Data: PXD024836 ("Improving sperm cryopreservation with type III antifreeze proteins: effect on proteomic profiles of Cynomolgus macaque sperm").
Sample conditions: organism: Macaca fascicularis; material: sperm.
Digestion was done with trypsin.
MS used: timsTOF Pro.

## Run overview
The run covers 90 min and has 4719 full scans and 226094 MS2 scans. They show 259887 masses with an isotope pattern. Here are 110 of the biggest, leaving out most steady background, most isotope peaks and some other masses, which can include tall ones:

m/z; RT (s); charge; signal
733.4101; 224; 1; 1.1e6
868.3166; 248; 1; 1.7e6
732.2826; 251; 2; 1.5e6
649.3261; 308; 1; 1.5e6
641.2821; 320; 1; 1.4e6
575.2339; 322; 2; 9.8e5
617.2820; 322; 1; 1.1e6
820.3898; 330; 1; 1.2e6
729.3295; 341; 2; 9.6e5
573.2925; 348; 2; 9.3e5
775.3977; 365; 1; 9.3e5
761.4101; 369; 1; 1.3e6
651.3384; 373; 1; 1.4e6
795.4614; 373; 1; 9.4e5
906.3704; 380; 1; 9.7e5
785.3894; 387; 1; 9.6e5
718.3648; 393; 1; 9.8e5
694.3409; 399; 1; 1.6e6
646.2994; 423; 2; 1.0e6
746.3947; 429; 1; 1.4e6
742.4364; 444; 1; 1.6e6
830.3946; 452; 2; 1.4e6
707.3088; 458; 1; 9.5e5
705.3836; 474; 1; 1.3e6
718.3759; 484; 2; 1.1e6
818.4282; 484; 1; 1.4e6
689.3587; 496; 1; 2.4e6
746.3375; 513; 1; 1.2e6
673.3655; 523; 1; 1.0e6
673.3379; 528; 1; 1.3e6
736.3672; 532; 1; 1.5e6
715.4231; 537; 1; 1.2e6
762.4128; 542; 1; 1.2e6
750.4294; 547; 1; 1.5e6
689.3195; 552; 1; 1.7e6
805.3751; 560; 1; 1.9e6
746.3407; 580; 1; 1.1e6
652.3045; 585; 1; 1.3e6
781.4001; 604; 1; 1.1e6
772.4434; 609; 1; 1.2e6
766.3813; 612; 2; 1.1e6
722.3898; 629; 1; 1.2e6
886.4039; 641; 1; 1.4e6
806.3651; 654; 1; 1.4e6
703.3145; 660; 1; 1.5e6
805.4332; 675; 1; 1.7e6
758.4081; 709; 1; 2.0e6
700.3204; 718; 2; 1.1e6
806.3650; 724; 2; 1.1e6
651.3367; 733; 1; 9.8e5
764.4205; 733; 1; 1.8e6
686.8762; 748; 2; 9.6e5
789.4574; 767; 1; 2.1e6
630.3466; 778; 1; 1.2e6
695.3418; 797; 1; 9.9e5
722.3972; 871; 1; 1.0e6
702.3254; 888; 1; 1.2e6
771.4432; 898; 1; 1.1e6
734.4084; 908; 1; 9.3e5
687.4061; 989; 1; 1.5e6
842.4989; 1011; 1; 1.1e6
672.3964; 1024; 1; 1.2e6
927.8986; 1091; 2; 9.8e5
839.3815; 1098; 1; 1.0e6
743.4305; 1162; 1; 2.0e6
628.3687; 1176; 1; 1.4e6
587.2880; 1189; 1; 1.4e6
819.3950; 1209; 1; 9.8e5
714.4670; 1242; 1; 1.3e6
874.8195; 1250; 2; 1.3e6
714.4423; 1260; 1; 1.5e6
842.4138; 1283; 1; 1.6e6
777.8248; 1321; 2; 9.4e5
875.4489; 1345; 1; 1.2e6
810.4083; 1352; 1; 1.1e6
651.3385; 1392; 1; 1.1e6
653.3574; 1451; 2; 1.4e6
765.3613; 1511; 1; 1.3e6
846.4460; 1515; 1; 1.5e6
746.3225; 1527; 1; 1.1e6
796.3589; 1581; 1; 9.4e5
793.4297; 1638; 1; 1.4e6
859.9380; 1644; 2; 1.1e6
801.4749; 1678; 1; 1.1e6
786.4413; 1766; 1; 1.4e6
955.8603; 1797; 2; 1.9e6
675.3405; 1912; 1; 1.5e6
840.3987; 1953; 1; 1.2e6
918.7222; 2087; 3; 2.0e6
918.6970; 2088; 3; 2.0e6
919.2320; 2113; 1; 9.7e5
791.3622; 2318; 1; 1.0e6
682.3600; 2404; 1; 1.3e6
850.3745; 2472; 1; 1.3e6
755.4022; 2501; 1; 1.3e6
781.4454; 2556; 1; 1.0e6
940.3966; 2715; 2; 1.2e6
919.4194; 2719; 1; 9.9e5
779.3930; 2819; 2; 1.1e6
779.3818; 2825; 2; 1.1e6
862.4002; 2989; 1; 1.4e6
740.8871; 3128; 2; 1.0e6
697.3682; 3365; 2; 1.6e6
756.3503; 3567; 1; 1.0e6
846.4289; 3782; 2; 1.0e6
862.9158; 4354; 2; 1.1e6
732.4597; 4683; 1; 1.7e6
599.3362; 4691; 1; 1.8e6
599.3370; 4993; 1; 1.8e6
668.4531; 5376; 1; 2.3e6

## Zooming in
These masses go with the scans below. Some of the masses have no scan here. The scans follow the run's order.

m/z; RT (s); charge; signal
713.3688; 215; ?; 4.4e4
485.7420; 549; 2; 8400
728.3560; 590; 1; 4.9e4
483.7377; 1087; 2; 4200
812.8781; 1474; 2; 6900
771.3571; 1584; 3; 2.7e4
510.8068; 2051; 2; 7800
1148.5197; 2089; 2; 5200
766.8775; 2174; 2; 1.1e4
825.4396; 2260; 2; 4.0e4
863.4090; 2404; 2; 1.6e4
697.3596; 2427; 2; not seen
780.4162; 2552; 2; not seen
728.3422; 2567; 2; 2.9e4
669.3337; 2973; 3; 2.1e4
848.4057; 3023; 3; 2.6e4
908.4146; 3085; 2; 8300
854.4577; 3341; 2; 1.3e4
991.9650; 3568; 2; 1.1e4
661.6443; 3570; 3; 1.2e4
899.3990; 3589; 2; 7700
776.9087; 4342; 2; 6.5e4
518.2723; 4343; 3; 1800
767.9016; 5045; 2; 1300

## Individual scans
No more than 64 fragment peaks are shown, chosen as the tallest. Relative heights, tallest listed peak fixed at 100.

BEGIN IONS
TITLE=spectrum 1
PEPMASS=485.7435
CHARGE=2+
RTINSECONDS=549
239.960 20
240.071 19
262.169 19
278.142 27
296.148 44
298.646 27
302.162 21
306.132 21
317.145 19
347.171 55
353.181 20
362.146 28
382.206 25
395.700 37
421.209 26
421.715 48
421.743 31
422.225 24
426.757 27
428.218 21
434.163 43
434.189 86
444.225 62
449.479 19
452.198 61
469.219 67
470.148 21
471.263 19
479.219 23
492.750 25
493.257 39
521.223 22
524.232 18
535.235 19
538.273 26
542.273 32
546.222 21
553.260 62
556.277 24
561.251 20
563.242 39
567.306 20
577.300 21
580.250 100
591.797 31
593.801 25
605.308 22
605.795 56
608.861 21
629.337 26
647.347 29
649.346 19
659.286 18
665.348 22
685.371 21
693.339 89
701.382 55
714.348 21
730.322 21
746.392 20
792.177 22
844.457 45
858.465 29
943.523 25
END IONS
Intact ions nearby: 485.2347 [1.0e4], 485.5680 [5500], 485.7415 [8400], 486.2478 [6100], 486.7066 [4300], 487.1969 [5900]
Assignment: HWQQLMK (70%)
Fragment assignments: [(296.148, "a2+"), (306.132, "b2-H2O+"), (347.171, "b5++"), (434.189, "b3-H2O+"), (452.198, "b3+"), (563.242, "b4-NH3+"), (647.347, "y5+"), (665.348, "a5+"), (693.339, "b5+")]

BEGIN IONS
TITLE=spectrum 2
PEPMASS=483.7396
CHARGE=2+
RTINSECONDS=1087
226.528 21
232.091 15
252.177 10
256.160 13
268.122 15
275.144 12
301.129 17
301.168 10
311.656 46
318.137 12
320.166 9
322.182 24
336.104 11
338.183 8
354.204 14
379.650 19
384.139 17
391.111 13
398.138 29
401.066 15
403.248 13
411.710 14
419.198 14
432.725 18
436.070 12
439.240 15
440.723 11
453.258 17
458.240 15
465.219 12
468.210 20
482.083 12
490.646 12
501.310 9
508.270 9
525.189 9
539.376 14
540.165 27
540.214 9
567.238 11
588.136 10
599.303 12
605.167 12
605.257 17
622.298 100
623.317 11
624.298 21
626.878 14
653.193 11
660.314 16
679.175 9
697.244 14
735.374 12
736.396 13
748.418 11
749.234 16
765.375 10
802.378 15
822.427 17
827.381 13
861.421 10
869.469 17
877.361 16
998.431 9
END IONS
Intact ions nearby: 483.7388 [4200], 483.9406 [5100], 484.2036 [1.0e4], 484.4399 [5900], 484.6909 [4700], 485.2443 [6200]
Assignment: SGSLHYFR (85%)
Fragment assignments: [(232.091, "b3+"), (311.656, "y4++"), (322.182, "y2+"), (411.710, "y6++"), (468.210, "y3-NH3+"), (622.298, "y4+"), (735.374, "y5+"), (822.427, "y6+"), (861.421, "y7-H2O+")]

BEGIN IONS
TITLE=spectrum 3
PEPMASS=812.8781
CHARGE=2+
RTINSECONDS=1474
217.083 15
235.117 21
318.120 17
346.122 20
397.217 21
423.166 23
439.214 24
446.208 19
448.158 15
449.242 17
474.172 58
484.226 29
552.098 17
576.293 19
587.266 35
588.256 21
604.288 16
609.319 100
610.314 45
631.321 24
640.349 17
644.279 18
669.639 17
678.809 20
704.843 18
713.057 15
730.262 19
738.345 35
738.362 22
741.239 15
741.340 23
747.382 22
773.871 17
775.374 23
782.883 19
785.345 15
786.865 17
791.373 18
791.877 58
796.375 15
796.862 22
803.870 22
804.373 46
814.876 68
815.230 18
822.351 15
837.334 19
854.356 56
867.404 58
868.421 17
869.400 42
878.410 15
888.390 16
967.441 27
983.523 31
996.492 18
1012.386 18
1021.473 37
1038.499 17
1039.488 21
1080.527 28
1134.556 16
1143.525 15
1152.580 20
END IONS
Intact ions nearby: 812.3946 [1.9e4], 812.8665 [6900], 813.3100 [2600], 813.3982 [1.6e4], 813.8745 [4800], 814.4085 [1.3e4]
Assignment: SEEQLK[Carbamyl]EEGIEYK (90%)
Fragment assignments: [(217.083, "b2+"), (346.122, "b3+"), (439.214, "y3+"), (474.172, "b4+"), (576.293, "y9++"), (587.266, "b5+"), (609.319, "y5+"), (631.321, "y10-H2O++"), (704.843, "y11++"), (738.362, "y6+"), (741.340, "b6-NH3+"), (803.870, "p-H2O++"), (804.373, "p-NH3++"), (867.404, "y7+"), (869.400, "b7-H2O+"), (1021.473, "y8-NH3+"), (1038.499, "y8+"), (1134.556, "y9-NH3+")]

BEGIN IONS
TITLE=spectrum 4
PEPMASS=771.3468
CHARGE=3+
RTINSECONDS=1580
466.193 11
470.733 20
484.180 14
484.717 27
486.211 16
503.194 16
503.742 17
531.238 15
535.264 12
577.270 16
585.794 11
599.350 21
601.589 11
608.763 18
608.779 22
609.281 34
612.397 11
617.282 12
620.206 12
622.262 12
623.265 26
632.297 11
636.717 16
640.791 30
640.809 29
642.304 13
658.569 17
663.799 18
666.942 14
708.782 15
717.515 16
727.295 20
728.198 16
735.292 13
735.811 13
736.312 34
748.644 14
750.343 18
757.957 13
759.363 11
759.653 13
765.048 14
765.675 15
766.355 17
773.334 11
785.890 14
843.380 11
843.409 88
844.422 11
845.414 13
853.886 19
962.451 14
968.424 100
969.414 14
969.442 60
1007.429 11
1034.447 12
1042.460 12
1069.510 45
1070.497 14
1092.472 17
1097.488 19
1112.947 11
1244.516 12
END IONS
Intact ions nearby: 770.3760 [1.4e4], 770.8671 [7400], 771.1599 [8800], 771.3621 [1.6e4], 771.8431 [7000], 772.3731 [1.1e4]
Assignment: LDTLRDEPEM[Oxidation]QPTYEMAEK (90%)
Fragment assignments: [(470.733, "b8++"), (484.717, "y8++"), (535.264, "b9++"), (599.350, "b5+"), (608.779, "b10++"), (622.262, "y10++"), (663.799, "b11-H2O++"), (765.675, "p-NH3+++"), (843.409, "b7+"), (968.424, "y8+"), (1042.460, "y17++"), (1069.510, "b9+")]

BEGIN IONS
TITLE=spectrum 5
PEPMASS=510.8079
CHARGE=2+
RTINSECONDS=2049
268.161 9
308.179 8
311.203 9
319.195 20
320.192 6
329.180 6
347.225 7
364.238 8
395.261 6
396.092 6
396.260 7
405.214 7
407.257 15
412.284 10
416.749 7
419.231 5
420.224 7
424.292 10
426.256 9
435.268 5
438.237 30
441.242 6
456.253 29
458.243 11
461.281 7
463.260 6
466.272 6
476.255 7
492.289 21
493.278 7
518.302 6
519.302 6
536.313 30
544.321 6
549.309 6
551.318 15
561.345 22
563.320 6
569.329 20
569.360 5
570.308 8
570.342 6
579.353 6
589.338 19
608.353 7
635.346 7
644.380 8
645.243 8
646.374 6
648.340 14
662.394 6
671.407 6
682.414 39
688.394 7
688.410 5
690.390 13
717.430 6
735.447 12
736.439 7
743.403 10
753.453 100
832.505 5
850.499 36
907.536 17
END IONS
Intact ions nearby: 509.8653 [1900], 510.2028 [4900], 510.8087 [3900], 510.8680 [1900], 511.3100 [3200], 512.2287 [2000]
Assignment: LGPALIHTAK (99%)
Fragment assignments: [(268.161, "b3+"), (319.195, "y3+"), (395.261, "internal PALI"), (416.749, "y8-H2O++"), (435.268, "internal ALIH"), (438.237, "y4-H2O+"), (456.253, "y4+"), (551.318, "y5-H2O+"), (569.329, "y5+"), (682.414, "y6+"), (735.447, "y7-H2O+"), (736.439, "y7-NH3+"), (753.453, "y7+"), (832.505, "y8-H2O+"), (850.499, "y8+"), (907.536, "y9+")]

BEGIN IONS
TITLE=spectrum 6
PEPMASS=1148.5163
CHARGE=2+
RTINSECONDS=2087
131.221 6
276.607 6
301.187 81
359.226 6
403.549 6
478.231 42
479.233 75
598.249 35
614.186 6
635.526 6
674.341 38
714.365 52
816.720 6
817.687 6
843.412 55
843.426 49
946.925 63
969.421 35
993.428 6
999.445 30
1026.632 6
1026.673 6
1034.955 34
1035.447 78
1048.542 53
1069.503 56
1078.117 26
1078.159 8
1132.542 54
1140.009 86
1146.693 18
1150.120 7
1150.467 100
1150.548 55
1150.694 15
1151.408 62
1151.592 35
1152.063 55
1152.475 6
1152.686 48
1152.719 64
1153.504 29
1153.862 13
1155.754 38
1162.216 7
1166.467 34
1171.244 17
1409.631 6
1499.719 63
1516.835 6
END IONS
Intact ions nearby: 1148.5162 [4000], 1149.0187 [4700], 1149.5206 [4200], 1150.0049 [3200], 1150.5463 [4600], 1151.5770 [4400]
Assignment: LDTLRDEPEMQPTYEMAEK (60%)
Fragment assignments: [(478.231, "y4+"), (714.365, "b6+"), (843.426, "b7+"), (1069.503, "b9+"), (1140.009, "p-NH3++")]

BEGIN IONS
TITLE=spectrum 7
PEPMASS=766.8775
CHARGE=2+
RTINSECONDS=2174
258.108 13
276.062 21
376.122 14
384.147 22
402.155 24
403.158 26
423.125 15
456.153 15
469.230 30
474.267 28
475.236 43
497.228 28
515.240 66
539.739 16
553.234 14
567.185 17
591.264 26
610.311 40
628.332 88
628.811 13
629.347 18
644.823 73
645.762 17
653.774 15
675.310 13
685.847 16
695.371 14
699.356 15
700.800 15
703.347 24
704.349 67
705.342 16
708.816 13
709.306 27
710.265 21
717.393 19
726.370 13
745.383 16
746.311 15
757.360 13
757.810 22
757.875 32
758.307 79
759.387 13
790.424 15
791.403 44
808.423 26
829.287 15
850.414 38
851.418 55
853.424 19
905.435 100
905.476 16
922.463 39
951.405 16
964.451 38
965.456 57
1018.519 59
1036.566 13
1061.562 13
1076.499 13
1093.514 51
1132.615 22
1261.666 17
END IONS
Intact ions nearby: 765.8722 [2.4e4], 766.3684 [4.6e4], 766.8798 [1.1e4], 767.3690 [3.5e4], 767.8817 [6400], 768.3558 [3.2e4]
Assignment: no confident match

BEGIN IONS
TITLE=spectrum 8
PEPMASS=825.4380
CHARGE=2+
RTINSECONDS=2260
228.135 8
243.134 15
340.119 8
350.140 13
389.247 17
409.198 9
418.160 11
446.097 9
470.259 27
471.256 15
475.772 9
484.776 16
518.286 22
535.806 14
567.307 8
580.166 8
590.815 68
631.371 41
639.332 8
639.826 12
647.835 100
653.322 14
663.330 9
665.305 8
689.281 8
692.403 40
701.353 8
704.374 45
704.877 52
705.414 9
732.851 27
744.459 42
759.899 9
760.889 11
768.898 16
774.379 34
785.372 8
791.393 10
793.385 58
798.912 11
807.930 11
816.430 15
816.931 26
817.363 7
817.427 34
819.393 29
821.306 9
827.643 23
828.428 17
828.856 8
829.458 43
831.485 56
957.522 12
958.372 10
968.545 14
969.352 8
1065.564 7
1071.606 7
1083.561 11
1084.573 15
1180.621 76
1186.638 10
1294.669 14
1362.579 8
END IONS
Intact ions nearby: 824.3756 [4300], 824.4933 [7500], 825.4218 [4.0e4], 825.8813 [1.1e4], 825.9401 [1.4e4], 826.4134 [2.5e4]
Assignment: LEINPDHSIIETLR (99%)
Fragment assignments: [(228.135, "internal IN"), (243.134, "b2+"), (340.119, "internal DHS"), (350.140, "internal PDH"), (389.247, "y3+"), (470.259, "b4+"), (475.772, "y8-H2O++"), (484.776, "y8++"), (518.286, "y4+"), (567.307, "b5+"), (590.815, "y10++"), (631.371, "y5+"), (647.835, "y11++"), (665.305, "b6-NH3+"), (704.374, "y12++"), (704.877, "y12++ isotope"), (744.459, "y6+"), (759.899, "y13-H2O++"), (768.898, "y13++"), (791.393, "a7+"), (816.430, "p-H2O++"), (816.931, "p-NH3++"), (817.427, "p-NH3++ isotope"), (819.393, "b7+"), (831.485, "y7+"), (968.545, "y8+"), (1065.564, "y9-H2O+"), (1083.561, "y9+"), (1084.573, "y9+ isotope"), (1180.621, "y10+"), (1294.669, "y11+")]

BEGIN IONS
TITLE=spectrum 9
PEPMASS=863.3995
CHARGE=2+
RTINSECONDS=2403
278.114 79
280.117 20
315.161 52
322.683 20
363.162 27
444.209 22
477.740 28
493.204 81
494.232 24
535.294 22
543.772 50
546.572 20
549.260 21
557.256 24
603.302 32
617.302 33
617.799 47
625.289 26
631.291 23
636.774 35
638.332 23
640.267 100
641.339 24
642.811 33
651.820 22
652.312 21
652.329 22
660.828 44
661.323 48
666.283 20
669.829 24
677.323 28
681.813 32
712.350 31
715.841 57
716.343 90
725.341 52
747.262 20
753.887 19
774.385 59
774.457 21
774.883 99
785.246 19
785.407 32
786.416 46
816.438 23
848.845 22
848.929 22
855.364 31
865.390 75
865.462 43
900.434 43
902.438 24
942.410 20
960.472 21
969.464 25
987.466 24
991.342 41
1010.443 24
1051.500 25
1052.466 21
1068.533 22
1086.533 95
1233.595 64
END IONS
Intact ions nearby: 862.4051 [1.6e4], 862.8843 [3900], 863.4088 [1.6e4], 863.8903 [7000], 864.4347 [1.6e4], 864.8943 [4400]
Assignment: KVNAEGSVDSVFSQVC[Carbamidomethyl] (99%)
Fragment assignments: [(278.114, "y2+"), (315.161, "internal SQV"), (363.162, "internal FSQ"), (493.204, "y4+"), (494.232, "b10++"), (543.772, "b11++"), (617.302, "b12++"), (617.799, "b12++ isotope"), (640.267, "y5+"), (651.820, "b13-H2O++"), (652.312, "b13-NH3++"), (660.828, "b13++"), (715.841, "b14-H2O++"), (716.343, "b14-NH3++"), (774.385, "b15++"), (774.883, "b15++ isotope"), (785.407, "b8+"), (900.434, "b9+"), (969.464, "b10-H2O+"), (987.466, "b10+"), (1068.533, "b11-H2O+"), (1086.533, "b11+"), (1233.595, "b12+")]

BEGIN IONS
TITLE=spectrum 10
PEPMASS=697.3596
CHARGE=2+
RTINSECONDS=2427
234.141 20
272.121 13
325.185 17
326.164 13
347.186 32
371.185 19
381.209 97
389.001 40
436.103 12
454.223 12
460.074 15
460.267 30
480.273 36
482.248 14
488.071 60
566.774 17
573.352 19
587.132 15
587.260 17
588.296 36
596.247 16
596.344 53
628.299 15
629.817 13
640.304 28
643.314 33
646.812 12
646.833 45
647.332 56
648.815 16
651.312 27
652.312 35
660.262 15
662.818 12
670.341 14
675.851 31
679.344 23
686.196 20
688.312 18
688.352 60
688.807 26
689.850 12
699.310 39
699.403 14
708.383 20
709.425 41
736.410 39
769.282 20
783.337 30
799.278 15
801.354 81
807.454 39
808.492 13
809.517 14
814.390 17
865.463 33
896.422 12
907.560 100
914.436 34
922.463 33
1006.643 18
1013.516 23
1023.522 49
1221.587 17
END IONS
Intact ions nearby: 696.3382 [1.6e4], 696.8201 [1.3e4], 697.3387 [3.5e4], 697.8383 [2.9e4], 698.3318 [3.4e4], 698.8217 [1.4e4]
Assignment: TVT[Dehydrated]STDVDIVFSK (45%); TVTS[Dehydrated]TDVDIVFSK (20%); T[Dehydrated]VTSTDVDIVFSK (20%)
Fragment assignments (best match): [(234.141, "y2+"), (272.121, "internal T[Dehydrated]ST"), (371.185, "b4+"), (381.209, "y3+"), (454.223, "b5-H2O+"), (480.273, "y4+"), (587.260, "b6+"), (588.296, "y11-H2O++"), (646.833, "y12++"), (647.332, "y12++ isotope"), (688.352, "p-H2O++"), (708.383, "y6+"), (783.337, "b8-H2O+"), (801.354, "b8+"), (807.454, "y7+"), (896.422, "b9-H2O+"), (914.436, "b9+"), (1023.522, "y9+")]

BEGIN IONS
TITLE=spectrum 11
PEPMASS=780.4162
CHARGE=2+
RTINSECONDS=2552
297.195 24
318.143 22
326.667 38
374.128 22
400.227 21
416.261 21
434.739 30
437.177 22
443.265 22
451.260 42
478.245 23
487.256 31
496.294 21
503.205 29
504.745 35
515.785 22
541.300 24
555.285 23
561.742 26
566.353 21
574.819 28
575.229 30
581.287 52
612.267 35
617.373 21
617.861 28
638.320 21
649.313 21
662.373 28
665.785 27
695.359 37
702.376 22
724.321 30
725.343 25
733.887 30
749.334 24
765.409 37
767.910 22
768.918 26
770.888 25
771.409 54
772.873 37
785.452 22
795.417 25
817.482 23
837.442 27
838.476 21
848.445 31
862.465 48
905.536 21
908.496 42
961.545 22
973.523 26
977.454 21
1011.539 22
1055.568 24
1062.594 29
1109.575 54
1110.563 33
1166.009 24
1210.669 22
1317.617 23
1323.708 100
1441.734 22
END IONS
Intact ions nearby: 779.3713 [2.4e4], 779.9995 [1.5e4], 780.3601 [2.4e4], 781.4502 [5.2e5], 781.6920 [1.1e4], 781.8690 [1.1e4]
Assignment: HVTISNITLTFEGK (90%)
Fragment assignments: [(451.260, "b4+"), (555.285, "y10++"), (581.287, "y5+"), (662.373, "y12++"), (765.409, "b7+"), (771.409, "p-H2O++"), (795.417, "y7+"), (848.445, "b8-H2O+"), (908.496, "y8+"), (961.545, "b9-H2O+"), (1062.594, "b10-H2O+"), (1109.575, "y10+"), (1323.708, "y12+")]

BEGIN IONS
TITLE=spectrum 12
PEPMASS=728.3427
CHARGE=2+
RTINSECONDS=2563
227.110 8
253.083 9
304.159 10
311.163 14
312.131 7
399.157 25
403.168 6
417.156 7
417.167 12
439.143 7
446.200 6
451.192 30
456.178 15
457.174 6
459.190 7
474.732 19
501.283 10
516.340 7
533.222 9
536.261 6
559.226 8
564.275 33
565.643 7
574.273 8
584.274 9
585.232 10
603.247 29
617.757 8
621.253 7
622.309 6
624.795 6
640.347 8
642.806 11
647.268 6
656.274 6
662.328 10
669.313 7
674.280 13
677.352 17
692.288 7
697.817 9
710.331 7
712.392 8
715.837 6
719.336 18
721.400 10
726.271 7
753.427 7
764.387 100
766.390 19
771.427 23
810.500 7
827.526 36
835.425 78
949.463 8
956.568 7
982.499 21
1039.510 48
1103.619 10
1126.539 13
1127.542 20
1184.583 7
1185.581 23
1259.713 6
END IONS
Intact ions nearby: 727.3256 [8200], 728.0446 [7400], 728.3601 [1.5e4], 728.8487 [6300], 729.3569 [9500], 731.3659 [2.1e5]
Assignment: GGGTGSGFASLLM[Oxidation]ER (99%)
Fragment assignments: [(304.159, "y2+"), (312.131, "b5-H2O+"), (399.157, "b6-H2O+"), (417.167, "b6+"), (451.192, "y3+"), (456.178, "b7-H2O+"), (564.275, "y4+"), (603.247, "b8-H2O+"), (621.253, "b8+"), (642.806, "y12++"), (674.280, "b9-H2O+"), (677.352, "y5+"), (692.288, "b9+"), (719.336, "p-H2O++"), (764.387, "y6+"), (771.427, "y7-CH4SO+"), (835.425, "y7+"), (982.499, "y8+"), (1039.510, "y9+"), (1126.539, "y10+")]

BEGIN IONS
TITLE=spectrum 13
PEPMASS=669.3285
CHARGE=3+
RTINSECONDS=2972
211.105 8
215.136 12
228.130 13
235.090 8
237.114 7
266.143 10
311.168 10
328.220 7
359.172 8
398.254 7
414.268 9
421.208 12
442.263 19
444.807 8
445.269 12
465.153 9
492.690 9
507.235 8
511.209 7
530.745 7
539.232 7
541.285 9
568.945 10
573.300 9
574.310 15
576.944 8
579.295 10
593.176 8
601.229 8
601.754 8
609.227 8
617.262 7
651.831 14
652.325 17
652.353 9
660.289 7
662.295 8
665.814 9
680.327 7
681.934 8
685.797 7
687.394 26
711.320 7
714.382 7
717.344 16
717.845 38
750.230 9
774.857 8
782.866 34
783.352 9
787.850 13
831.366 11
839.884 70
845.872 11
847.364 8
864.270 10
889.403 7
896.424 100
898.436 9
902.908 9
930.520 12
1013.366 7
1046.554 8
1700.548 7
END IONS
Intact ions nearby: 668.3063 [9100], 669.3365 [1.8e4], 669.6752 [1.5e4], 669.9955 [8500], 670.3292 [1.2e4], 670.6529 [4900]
Assignment: TILNMMEENDKLENIAK (99%)
Fragment assignments: [(215.136, "b2+"), (228.130, "internal LN"), (328.220, "b3+"), (359.172, "internal LNM"), (414.268, "a4+"), (442.263, "b4+"), (445.269, "y4+"), (573.300, "b5+"), (574.310, "y5+"), (651.831, "y11++"), (660.289, "b11++"), (687.394, "y6+"), (717.344, "y12++"), (782.866, "y13++"), (831.366, "y14-NH3++"), (839.884, "y14++"), (896.424, "y15++"), (930.520, "y8+")]

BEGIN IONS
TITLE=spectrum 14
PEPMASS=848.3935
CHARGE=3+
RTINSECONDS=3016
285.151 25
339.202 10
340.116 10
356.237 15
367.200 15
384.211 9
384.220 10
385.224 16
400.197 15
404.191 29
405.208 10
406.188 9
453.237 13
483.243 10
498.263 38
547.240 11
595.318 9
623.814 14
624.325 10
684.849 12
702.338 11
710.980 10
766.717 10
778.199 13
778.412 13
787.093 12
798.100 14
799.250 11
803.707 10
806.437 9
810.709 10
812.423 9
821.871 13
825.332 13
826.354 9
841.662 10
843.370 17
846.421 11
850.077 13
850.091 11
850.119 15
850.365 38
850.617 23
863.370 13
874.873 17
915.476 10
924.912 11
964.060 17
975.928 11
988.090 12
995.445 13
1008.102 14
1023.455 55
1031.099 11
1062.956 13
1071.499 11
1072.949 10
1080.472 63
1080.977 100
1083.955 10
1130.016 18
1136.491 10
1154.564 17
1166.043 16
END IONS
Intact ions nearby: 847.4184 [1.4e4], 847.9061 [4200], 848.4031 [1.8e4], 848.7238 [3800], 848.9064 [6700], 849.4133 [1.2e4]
Assignment: VNAVNPTVVMTHMGQATWSDPC[Carbamidomethyl]K (90%)
Fragment assignments: [(285.151, "b3+"), (367.200, "b4-NH3+"), (384.220, "b4+"), (404.191, "y3+"), (498.263, "b5+"), (595.318, "b6+"), (623.814, "b12-NH3++"), (778.412, "b8-NH3+"), (825.332, "y14++"), (874.873, "y15++"), (1023.455, "y18++"), (1080.472, "y19++"), (1080.977, "y19++ isotope"), (1130.016, "y20++")]

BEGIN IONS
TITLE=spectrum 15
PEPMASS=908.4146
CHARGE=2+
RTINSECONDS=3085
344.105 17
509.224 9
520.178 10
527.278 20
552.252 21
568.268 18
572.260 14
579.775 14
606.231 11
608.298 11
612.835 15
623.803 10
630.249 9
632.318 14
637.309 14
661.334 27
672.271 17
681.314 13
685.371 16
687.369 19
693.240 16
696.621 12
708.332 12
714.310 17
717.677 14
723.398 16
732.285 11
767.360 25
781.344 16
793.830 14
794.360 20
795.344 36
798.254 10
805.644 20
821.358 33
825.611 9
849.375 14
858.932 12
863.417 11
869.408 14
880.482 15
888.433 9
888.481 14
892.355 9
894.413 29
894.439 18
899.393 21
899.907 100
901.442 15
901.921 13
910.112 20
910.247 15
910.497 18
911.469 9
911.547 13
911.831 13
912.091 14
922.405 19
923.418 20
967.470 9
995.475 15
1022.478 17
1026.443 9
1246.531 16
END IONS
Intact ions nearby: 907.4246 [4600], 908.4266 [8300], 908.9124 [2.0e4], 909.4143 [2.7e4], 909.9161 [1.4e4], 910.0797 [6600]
Assignment: LDDLNSHVTC[Carbamidomethyl]SVYHR (60%)
Fragment assignments: [(579.775, "y9++"), (661.334, "y5+"), (767.360, "a7+"), (794.360, "y13++"), (795.344, "b7+"), (821.358, "y6+"), (894.439, "b8+"), (899.393, "p-H2O++"), (899.907, "p-NH3++"), (922.405, "y7+"), (967.470, "a9+"), (995.475, "b9+")]

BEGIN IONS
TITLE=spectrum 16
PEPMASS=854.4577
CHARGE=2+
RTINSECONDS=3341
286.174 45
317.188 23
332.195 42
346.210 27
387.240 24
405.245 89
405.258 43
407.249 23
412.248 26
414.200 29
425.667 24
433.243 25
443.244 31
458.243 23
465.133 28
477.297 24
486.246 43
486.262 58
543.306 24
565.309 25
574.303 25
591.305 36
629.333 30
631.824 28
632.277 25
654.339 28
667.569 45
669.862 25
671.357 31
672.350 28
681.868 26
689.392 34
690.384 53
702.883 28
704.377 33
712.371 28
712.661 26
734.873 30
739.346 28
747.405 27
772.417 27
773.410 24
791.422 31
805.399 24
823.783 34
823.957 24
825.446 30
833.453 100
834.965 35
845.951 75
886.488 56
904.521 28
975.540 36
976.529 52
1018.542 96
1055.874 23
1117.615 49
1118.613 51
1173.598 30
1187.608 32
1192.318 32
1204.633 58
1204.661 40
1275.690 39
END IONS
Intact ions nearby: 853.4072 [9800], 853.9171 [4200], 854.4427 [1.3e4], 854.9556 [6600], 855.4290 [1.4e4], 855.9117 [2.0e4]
Assignment: TLAFASVDLTNK[Carbamyl]VTGK (65%); TLAFASVDLTNKVTGK[Carbamyl] (20%)
Fragment assignments (best match): [(286.174, "b3+"), (332.195, "internal LAF"), (405.245, "a4+"), (433.243, "b4+"), (486.262, "b5-H2O+"), (591.305, "b6+"), (629.333, "y12-H2O++"), (689.392, "y6+"), (690.384, "b7+"), (702.883, "y13-H2O++"), (747.405, "y14++"), (772.417, "y7-H2O+"), (773.410, "y7-NH3+"), (805.399, "b8+"), (845.951, "p-NH3++"), (886.488, "y8-NH3+"), (1018.542, "y9+"), (1117.615, "y10+"), (1118.613, "y10+ isotope"), (1187.608, "y11-NH3+"), (1204.661, "y11+"), (1275.690, "y12+")]

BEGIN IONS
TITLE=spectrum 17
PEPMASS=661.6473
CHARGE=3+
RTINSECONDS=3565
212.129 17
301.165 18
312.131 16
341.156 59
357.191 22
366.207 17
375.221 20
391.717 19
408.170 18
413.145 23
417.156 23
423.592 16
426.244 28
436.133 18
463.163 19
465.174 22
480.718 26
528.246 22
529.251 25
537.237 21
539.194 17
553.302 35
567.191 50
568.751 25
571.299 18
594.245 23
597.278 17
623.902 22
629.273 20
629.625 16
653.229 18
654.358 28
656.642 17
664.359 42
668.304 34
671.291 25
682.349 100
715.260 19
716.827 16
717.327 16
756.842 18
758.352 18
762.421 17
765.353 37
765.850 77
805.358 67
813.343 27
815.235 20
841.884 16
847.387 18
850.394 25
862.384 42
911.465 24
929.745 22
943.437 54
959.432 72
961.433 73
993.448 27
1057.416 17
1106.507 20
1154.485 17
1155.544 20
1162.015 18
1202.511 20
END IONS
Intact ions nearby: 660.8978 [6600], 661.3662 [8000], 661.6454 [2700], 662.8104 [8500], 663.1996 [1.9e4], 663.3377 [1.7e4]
Assignment: PWGIVEVENPGHC[Carbamidomethyl]DFVK (99%)
Fragment assignments: [(341.156, "b3+"), (357.191, "internal WGI"), (528.246, "y9-H2O++"), (537.237, "y9++"), (553.302, "b5+"), (567.191, "internal PGHC[Carbamidomethyl]D"), (654.358, "a6+"), (668.304, "y5+"), (682.349, "b6+"), (756.842, "y13-NH3++"), (765.353, "y13++"), (805.358, "y6+"), (841.884, "y15-NH3++"), (850.394, "y15++"), (862.384, "y7+"), (943.437, "y16++"), (959.432, "y8+"), (1202.511, "y10+")]

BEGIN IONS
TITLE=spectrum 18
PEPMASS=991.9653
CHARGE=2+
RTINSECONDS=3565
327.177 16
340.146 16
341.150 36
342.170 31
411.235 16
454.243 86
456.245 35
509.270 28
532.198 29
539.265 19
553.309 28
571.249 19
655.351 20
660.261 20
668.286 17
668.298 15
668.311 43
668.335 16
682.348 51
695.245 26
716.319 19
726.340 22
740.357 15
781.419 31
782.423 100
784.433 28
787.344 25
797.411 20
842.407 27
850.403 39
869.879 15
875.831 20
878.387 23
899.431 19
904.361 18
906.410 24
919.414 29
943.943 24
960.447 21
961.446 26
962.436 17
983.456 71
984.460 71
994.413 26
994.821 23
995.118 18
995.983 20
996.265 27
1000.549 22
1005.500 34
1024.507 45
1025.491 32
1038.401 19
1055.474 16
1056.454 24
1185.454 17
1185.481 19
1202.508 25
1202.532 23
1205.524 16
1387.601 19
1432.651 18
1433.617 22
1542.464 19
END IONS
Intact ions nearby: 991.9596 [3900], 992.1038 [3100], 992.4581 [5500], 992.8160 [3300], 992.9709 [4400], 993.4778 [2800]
The same neutral mass as scan 17, at another charge and at about the same time. Recurring here: scan 17's b5+, b6+, y5+, y10+ and y15++.
Assignment: PWGIVEVENPGHC[Carbamidomethyl]DFVK (80%)
Fragment assignments: [(454.243, "b4+"), (553.309, "b5+"), (668.311, "y5+"), (682.348, "b6+"), (781.419, "b7+"), (787.344, "y6-H2O+"), (850.403, "y15++"), (983.456, "p-NH3++"), (1024.507, "b9+"), (1055.474, "y9-H2O+"), (1056.454, "y9-NH3+"), (1185.481, "y10-NH3+"), (1202.532, "y10+")]

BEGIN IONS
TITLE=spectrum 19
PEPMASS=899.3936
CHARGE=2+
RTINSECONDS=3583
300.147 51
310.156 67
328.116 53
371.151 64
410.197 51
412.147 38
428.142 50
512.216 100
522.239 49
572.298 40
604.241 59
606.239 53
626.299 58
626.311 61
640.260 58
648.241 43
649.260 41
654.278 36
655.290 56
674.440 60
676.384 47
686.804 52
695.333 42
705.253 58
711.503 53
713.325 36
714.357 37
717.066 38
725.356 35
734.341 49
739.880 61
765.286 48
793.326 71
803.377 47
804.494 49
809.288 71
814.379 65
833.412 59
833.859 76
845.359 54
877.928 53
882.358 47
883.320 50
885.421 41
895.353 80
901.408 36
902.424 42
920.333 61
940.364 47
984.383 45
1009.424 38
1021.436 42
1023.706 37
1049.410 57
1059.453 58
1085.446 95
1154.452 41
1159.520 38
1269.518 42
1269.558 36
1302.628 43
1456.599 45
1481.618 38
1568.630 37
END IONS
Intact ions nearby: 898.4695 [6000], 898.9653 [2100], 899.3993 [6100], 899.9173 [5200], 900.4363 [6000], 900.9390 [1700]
Assignment: FTDFWESATSPTQSPP (90%)
Fragment assignments: [(300.147, "y3+"), (410.197, "y4-H2O+"), (626.311, "y6+"), (695.333, "y7-H2O+"), (713.325, "y7+"), (814.379, "y8+"), (885.421, "y9+"), (895.353, "b7-H2O+"), (984.383, "b8+"), (1085.446, "b9+"), (1154.452, "b10-H2O+"), (1269.558, "b11+"), (1481.618, "b13-NH3+"), (1568.630, "b14-NH3+")]

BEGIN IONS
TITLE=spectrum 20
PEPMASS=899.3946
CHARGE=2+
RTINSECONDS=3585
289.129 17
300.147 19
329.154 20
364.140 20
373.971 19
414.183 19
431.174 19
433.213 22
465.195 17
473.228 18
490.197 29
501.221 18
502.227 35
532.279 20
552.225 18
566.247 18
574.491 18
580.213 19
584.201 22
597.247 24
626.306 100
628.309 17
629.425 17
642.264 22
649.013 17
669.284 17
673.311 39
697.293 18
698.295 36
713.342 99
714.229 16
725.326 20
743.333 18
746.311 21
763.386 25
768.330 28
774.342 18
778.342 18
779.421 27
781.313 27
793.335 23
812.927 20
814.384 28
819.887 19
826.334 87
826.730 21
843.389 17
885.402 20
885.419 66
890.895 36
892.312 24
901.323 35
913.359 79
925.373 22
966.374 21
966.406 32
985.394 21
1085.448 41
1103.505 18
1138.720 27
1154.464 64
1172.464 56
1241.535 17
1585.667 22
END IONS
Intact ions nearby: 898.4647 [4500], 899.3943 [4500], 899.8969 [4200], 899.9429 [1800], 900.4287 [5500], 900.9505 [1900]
Same precursor as scan 19 and at about the same time. The peaks in common include scan 19's b9+, y6+, y7+, y8+ and y9+.
Assignment: FTDFWESATSPTQSPP (90%)
Fragment assignments: [(626.306, "y6+"), (697.293, "b5+"), (713.342, "y7+"), (814.384, "y8+"), (826.334, "b6+"), (885.419, "y9+"), (913.359, "b7+"), (1085.448, "b9+"), (1154.464, "b10-H2O+"), (1585.667, "b14+")]

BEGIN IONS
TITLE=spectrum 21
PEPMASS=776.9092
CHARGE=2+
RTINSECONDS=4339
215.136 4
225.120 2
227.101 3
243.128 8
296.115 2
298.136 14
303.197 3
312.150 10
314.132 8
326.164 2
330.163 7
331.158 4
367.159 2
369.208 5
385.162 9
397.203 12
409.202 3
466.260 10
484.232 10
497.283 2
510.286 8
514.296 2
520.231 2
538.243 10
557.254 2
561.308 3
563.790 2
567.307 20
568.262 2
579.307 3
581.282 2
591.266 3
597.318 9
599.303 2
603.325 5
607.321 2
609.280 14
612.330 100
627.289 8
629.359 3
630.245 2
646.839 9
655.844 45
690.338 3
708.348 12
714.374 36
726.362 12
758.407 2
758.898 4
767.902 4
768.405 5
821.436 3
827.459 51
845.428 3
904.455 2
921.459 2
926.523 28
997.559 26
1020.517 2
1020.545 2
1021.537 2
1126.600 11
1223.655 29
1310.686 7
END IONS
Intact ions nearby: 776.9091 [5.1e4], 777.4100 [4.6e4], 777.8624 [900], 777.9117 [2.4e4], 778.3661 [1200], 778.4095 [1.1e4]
Assignment: ELSPEAVLFTYVGK (99%)
Fragment assignments: [(215.136, "a2+"), (225.120, "b2-H2O+"), (227.101, "internal PE"), (243.128, "b2+"), (298.136, "internal PEA"), (303.197, "y3+"), (312.150, "b3-H2O+"), (314.132, "internal SPE"), (330.163, "b3+"), (397.203, "internal PEAV"), (409.202, "b4-H2O+"), (466.260, "y4+"), (510.286, "internal PEAVL"), (538.243, "b5-H2O+"), (567.307, "y5+"), (603.325, "y11-H2O++"), (609.280, "b6-H2O+"), (612.330, "y11++"), (627.289, "b6+"), (646.839, "y12-H2O++"), (655.844, "y12++"), (708.348, "b7-H2O+"), (714.374, "y6+"), (726.362, "b7+"), (767.902, "p-H2O++"), (768.405, "p-H2O++ isotope"), (821.436, "b8-H2O+"), (827.459, "y7+"), (926.523, "y8+"), (997.559, "y9+"), (1126.600, "y10+"), (1223.655, "y11+"), (1310.686, "y12+")]

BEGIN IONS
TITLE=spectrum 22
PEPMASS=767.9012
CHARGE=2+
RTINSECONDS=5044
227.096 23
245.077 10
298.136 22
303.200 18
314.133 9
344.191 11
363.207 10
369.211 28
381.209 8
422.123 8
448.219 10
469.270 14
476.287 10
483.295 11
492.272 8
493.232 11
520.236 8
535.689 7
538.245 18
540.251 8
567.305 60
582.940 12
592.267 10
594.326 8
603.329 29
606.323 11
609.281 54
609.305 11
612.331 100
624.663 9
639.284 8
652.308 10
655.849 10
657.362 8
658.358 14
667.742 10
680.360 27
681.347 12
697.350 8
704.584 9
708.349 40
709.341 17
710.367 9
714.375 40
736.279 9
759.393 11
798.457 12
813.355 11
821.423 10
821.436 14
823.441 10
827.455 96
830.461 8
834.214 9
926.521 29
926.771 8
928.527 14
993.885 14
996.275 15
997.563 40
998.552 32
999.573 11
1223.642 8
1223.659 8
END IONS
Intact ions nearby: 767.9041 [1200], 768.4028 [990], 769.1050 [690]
Compared with scan 21, this peptide measures about 18.02 Da lighter. Shared peaks include scan 21's y5+, y6+, y7+, y8+, y9+, y11+, y11++ and y12++. Moved by the same mass: that scan's b6+ to 609.281, b7+ to 708.349.
Assignment: [Glu->pyro-Glu]-ELSPEAVLFTYVGK (75%)
Fragment assignments: [(298.136, "internal PEA"), (303.200, "y3+"), (314.133, "internal SPE"), (520.236, "b5-H2O+"), (538.245, "b5+"), (567.305, "y5+"), (603.329, "y11-H2O++"), (609.281, "b6+"), (612.331, "y11++"), (655.849, "y12++"), (680.360, "a7+"), (697.350, "y6-NH3+"), (708.349, "b7+"), (714.375, "y6+"), (759.393, "p-NH3++"), (821.436, "b8+"), (827.455, "y7+"), (926.521, "y8+"), (997.563, "y9+"), (1223.659, "y11+")]

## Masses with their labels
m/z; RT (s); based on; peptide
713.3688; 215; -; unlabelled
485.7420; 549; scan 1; HWQQLMK (uncertain)
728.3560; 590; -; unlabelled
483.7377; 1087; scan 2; SGSLHYFR
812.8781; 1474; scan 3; SEEQLK[Carbamyl]EEGIEYK
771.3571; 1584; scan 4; LDTLRDEPEM[Oxidation]QPTYEMAEK
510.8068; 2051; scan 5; LGPALIHTAK
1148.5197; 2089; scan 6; LDTLRDEPEMQPTYEMAEK (uncertain)
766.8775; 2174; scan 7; unlabelled
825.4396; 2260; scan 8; LEINPDHSIIETLR
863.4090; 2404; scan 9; KVNAEGSVDSVFSQVC[Carbamidomethyl]
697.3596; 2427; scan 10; TVT[Dehydrated]STDVDIVFSK (site uncertain)
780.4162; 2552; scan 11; HVTISNITLTFEGK
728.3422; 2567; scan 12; GGGTGSGFASLLM[Oxidation]ER
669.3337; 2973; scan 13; TILNMMEENDKLENIAK
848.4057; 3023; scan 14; VNAVNPTVVMTHMGQATWSDPC[Carbamidomethyl]K
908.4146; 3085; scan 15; LDDLNSHVTC[Carbamidomethyl]SVYHR (uncertain)
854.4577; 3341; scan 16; TLAFASVDLTNK[Carbamyl]VTGK (site uncertain)
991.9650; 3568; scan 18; PWGIVEVENPGHC[Carbamidomethyl]DFVK (uncertain)
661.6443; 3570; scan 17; PWGIVEVENPGHC[Carbamidomethyl]DFVK
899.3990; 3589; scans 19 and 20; FTDFWESATSPTQSPP
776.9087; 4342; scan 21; ELSPEAVLFTYVGK
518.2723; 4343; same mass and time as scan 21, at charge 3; ELSPEAVLFTYVGK
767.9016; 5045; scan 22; [Glu->pyro-Glu]-ELSPEAVLFTYVGK (uncertain)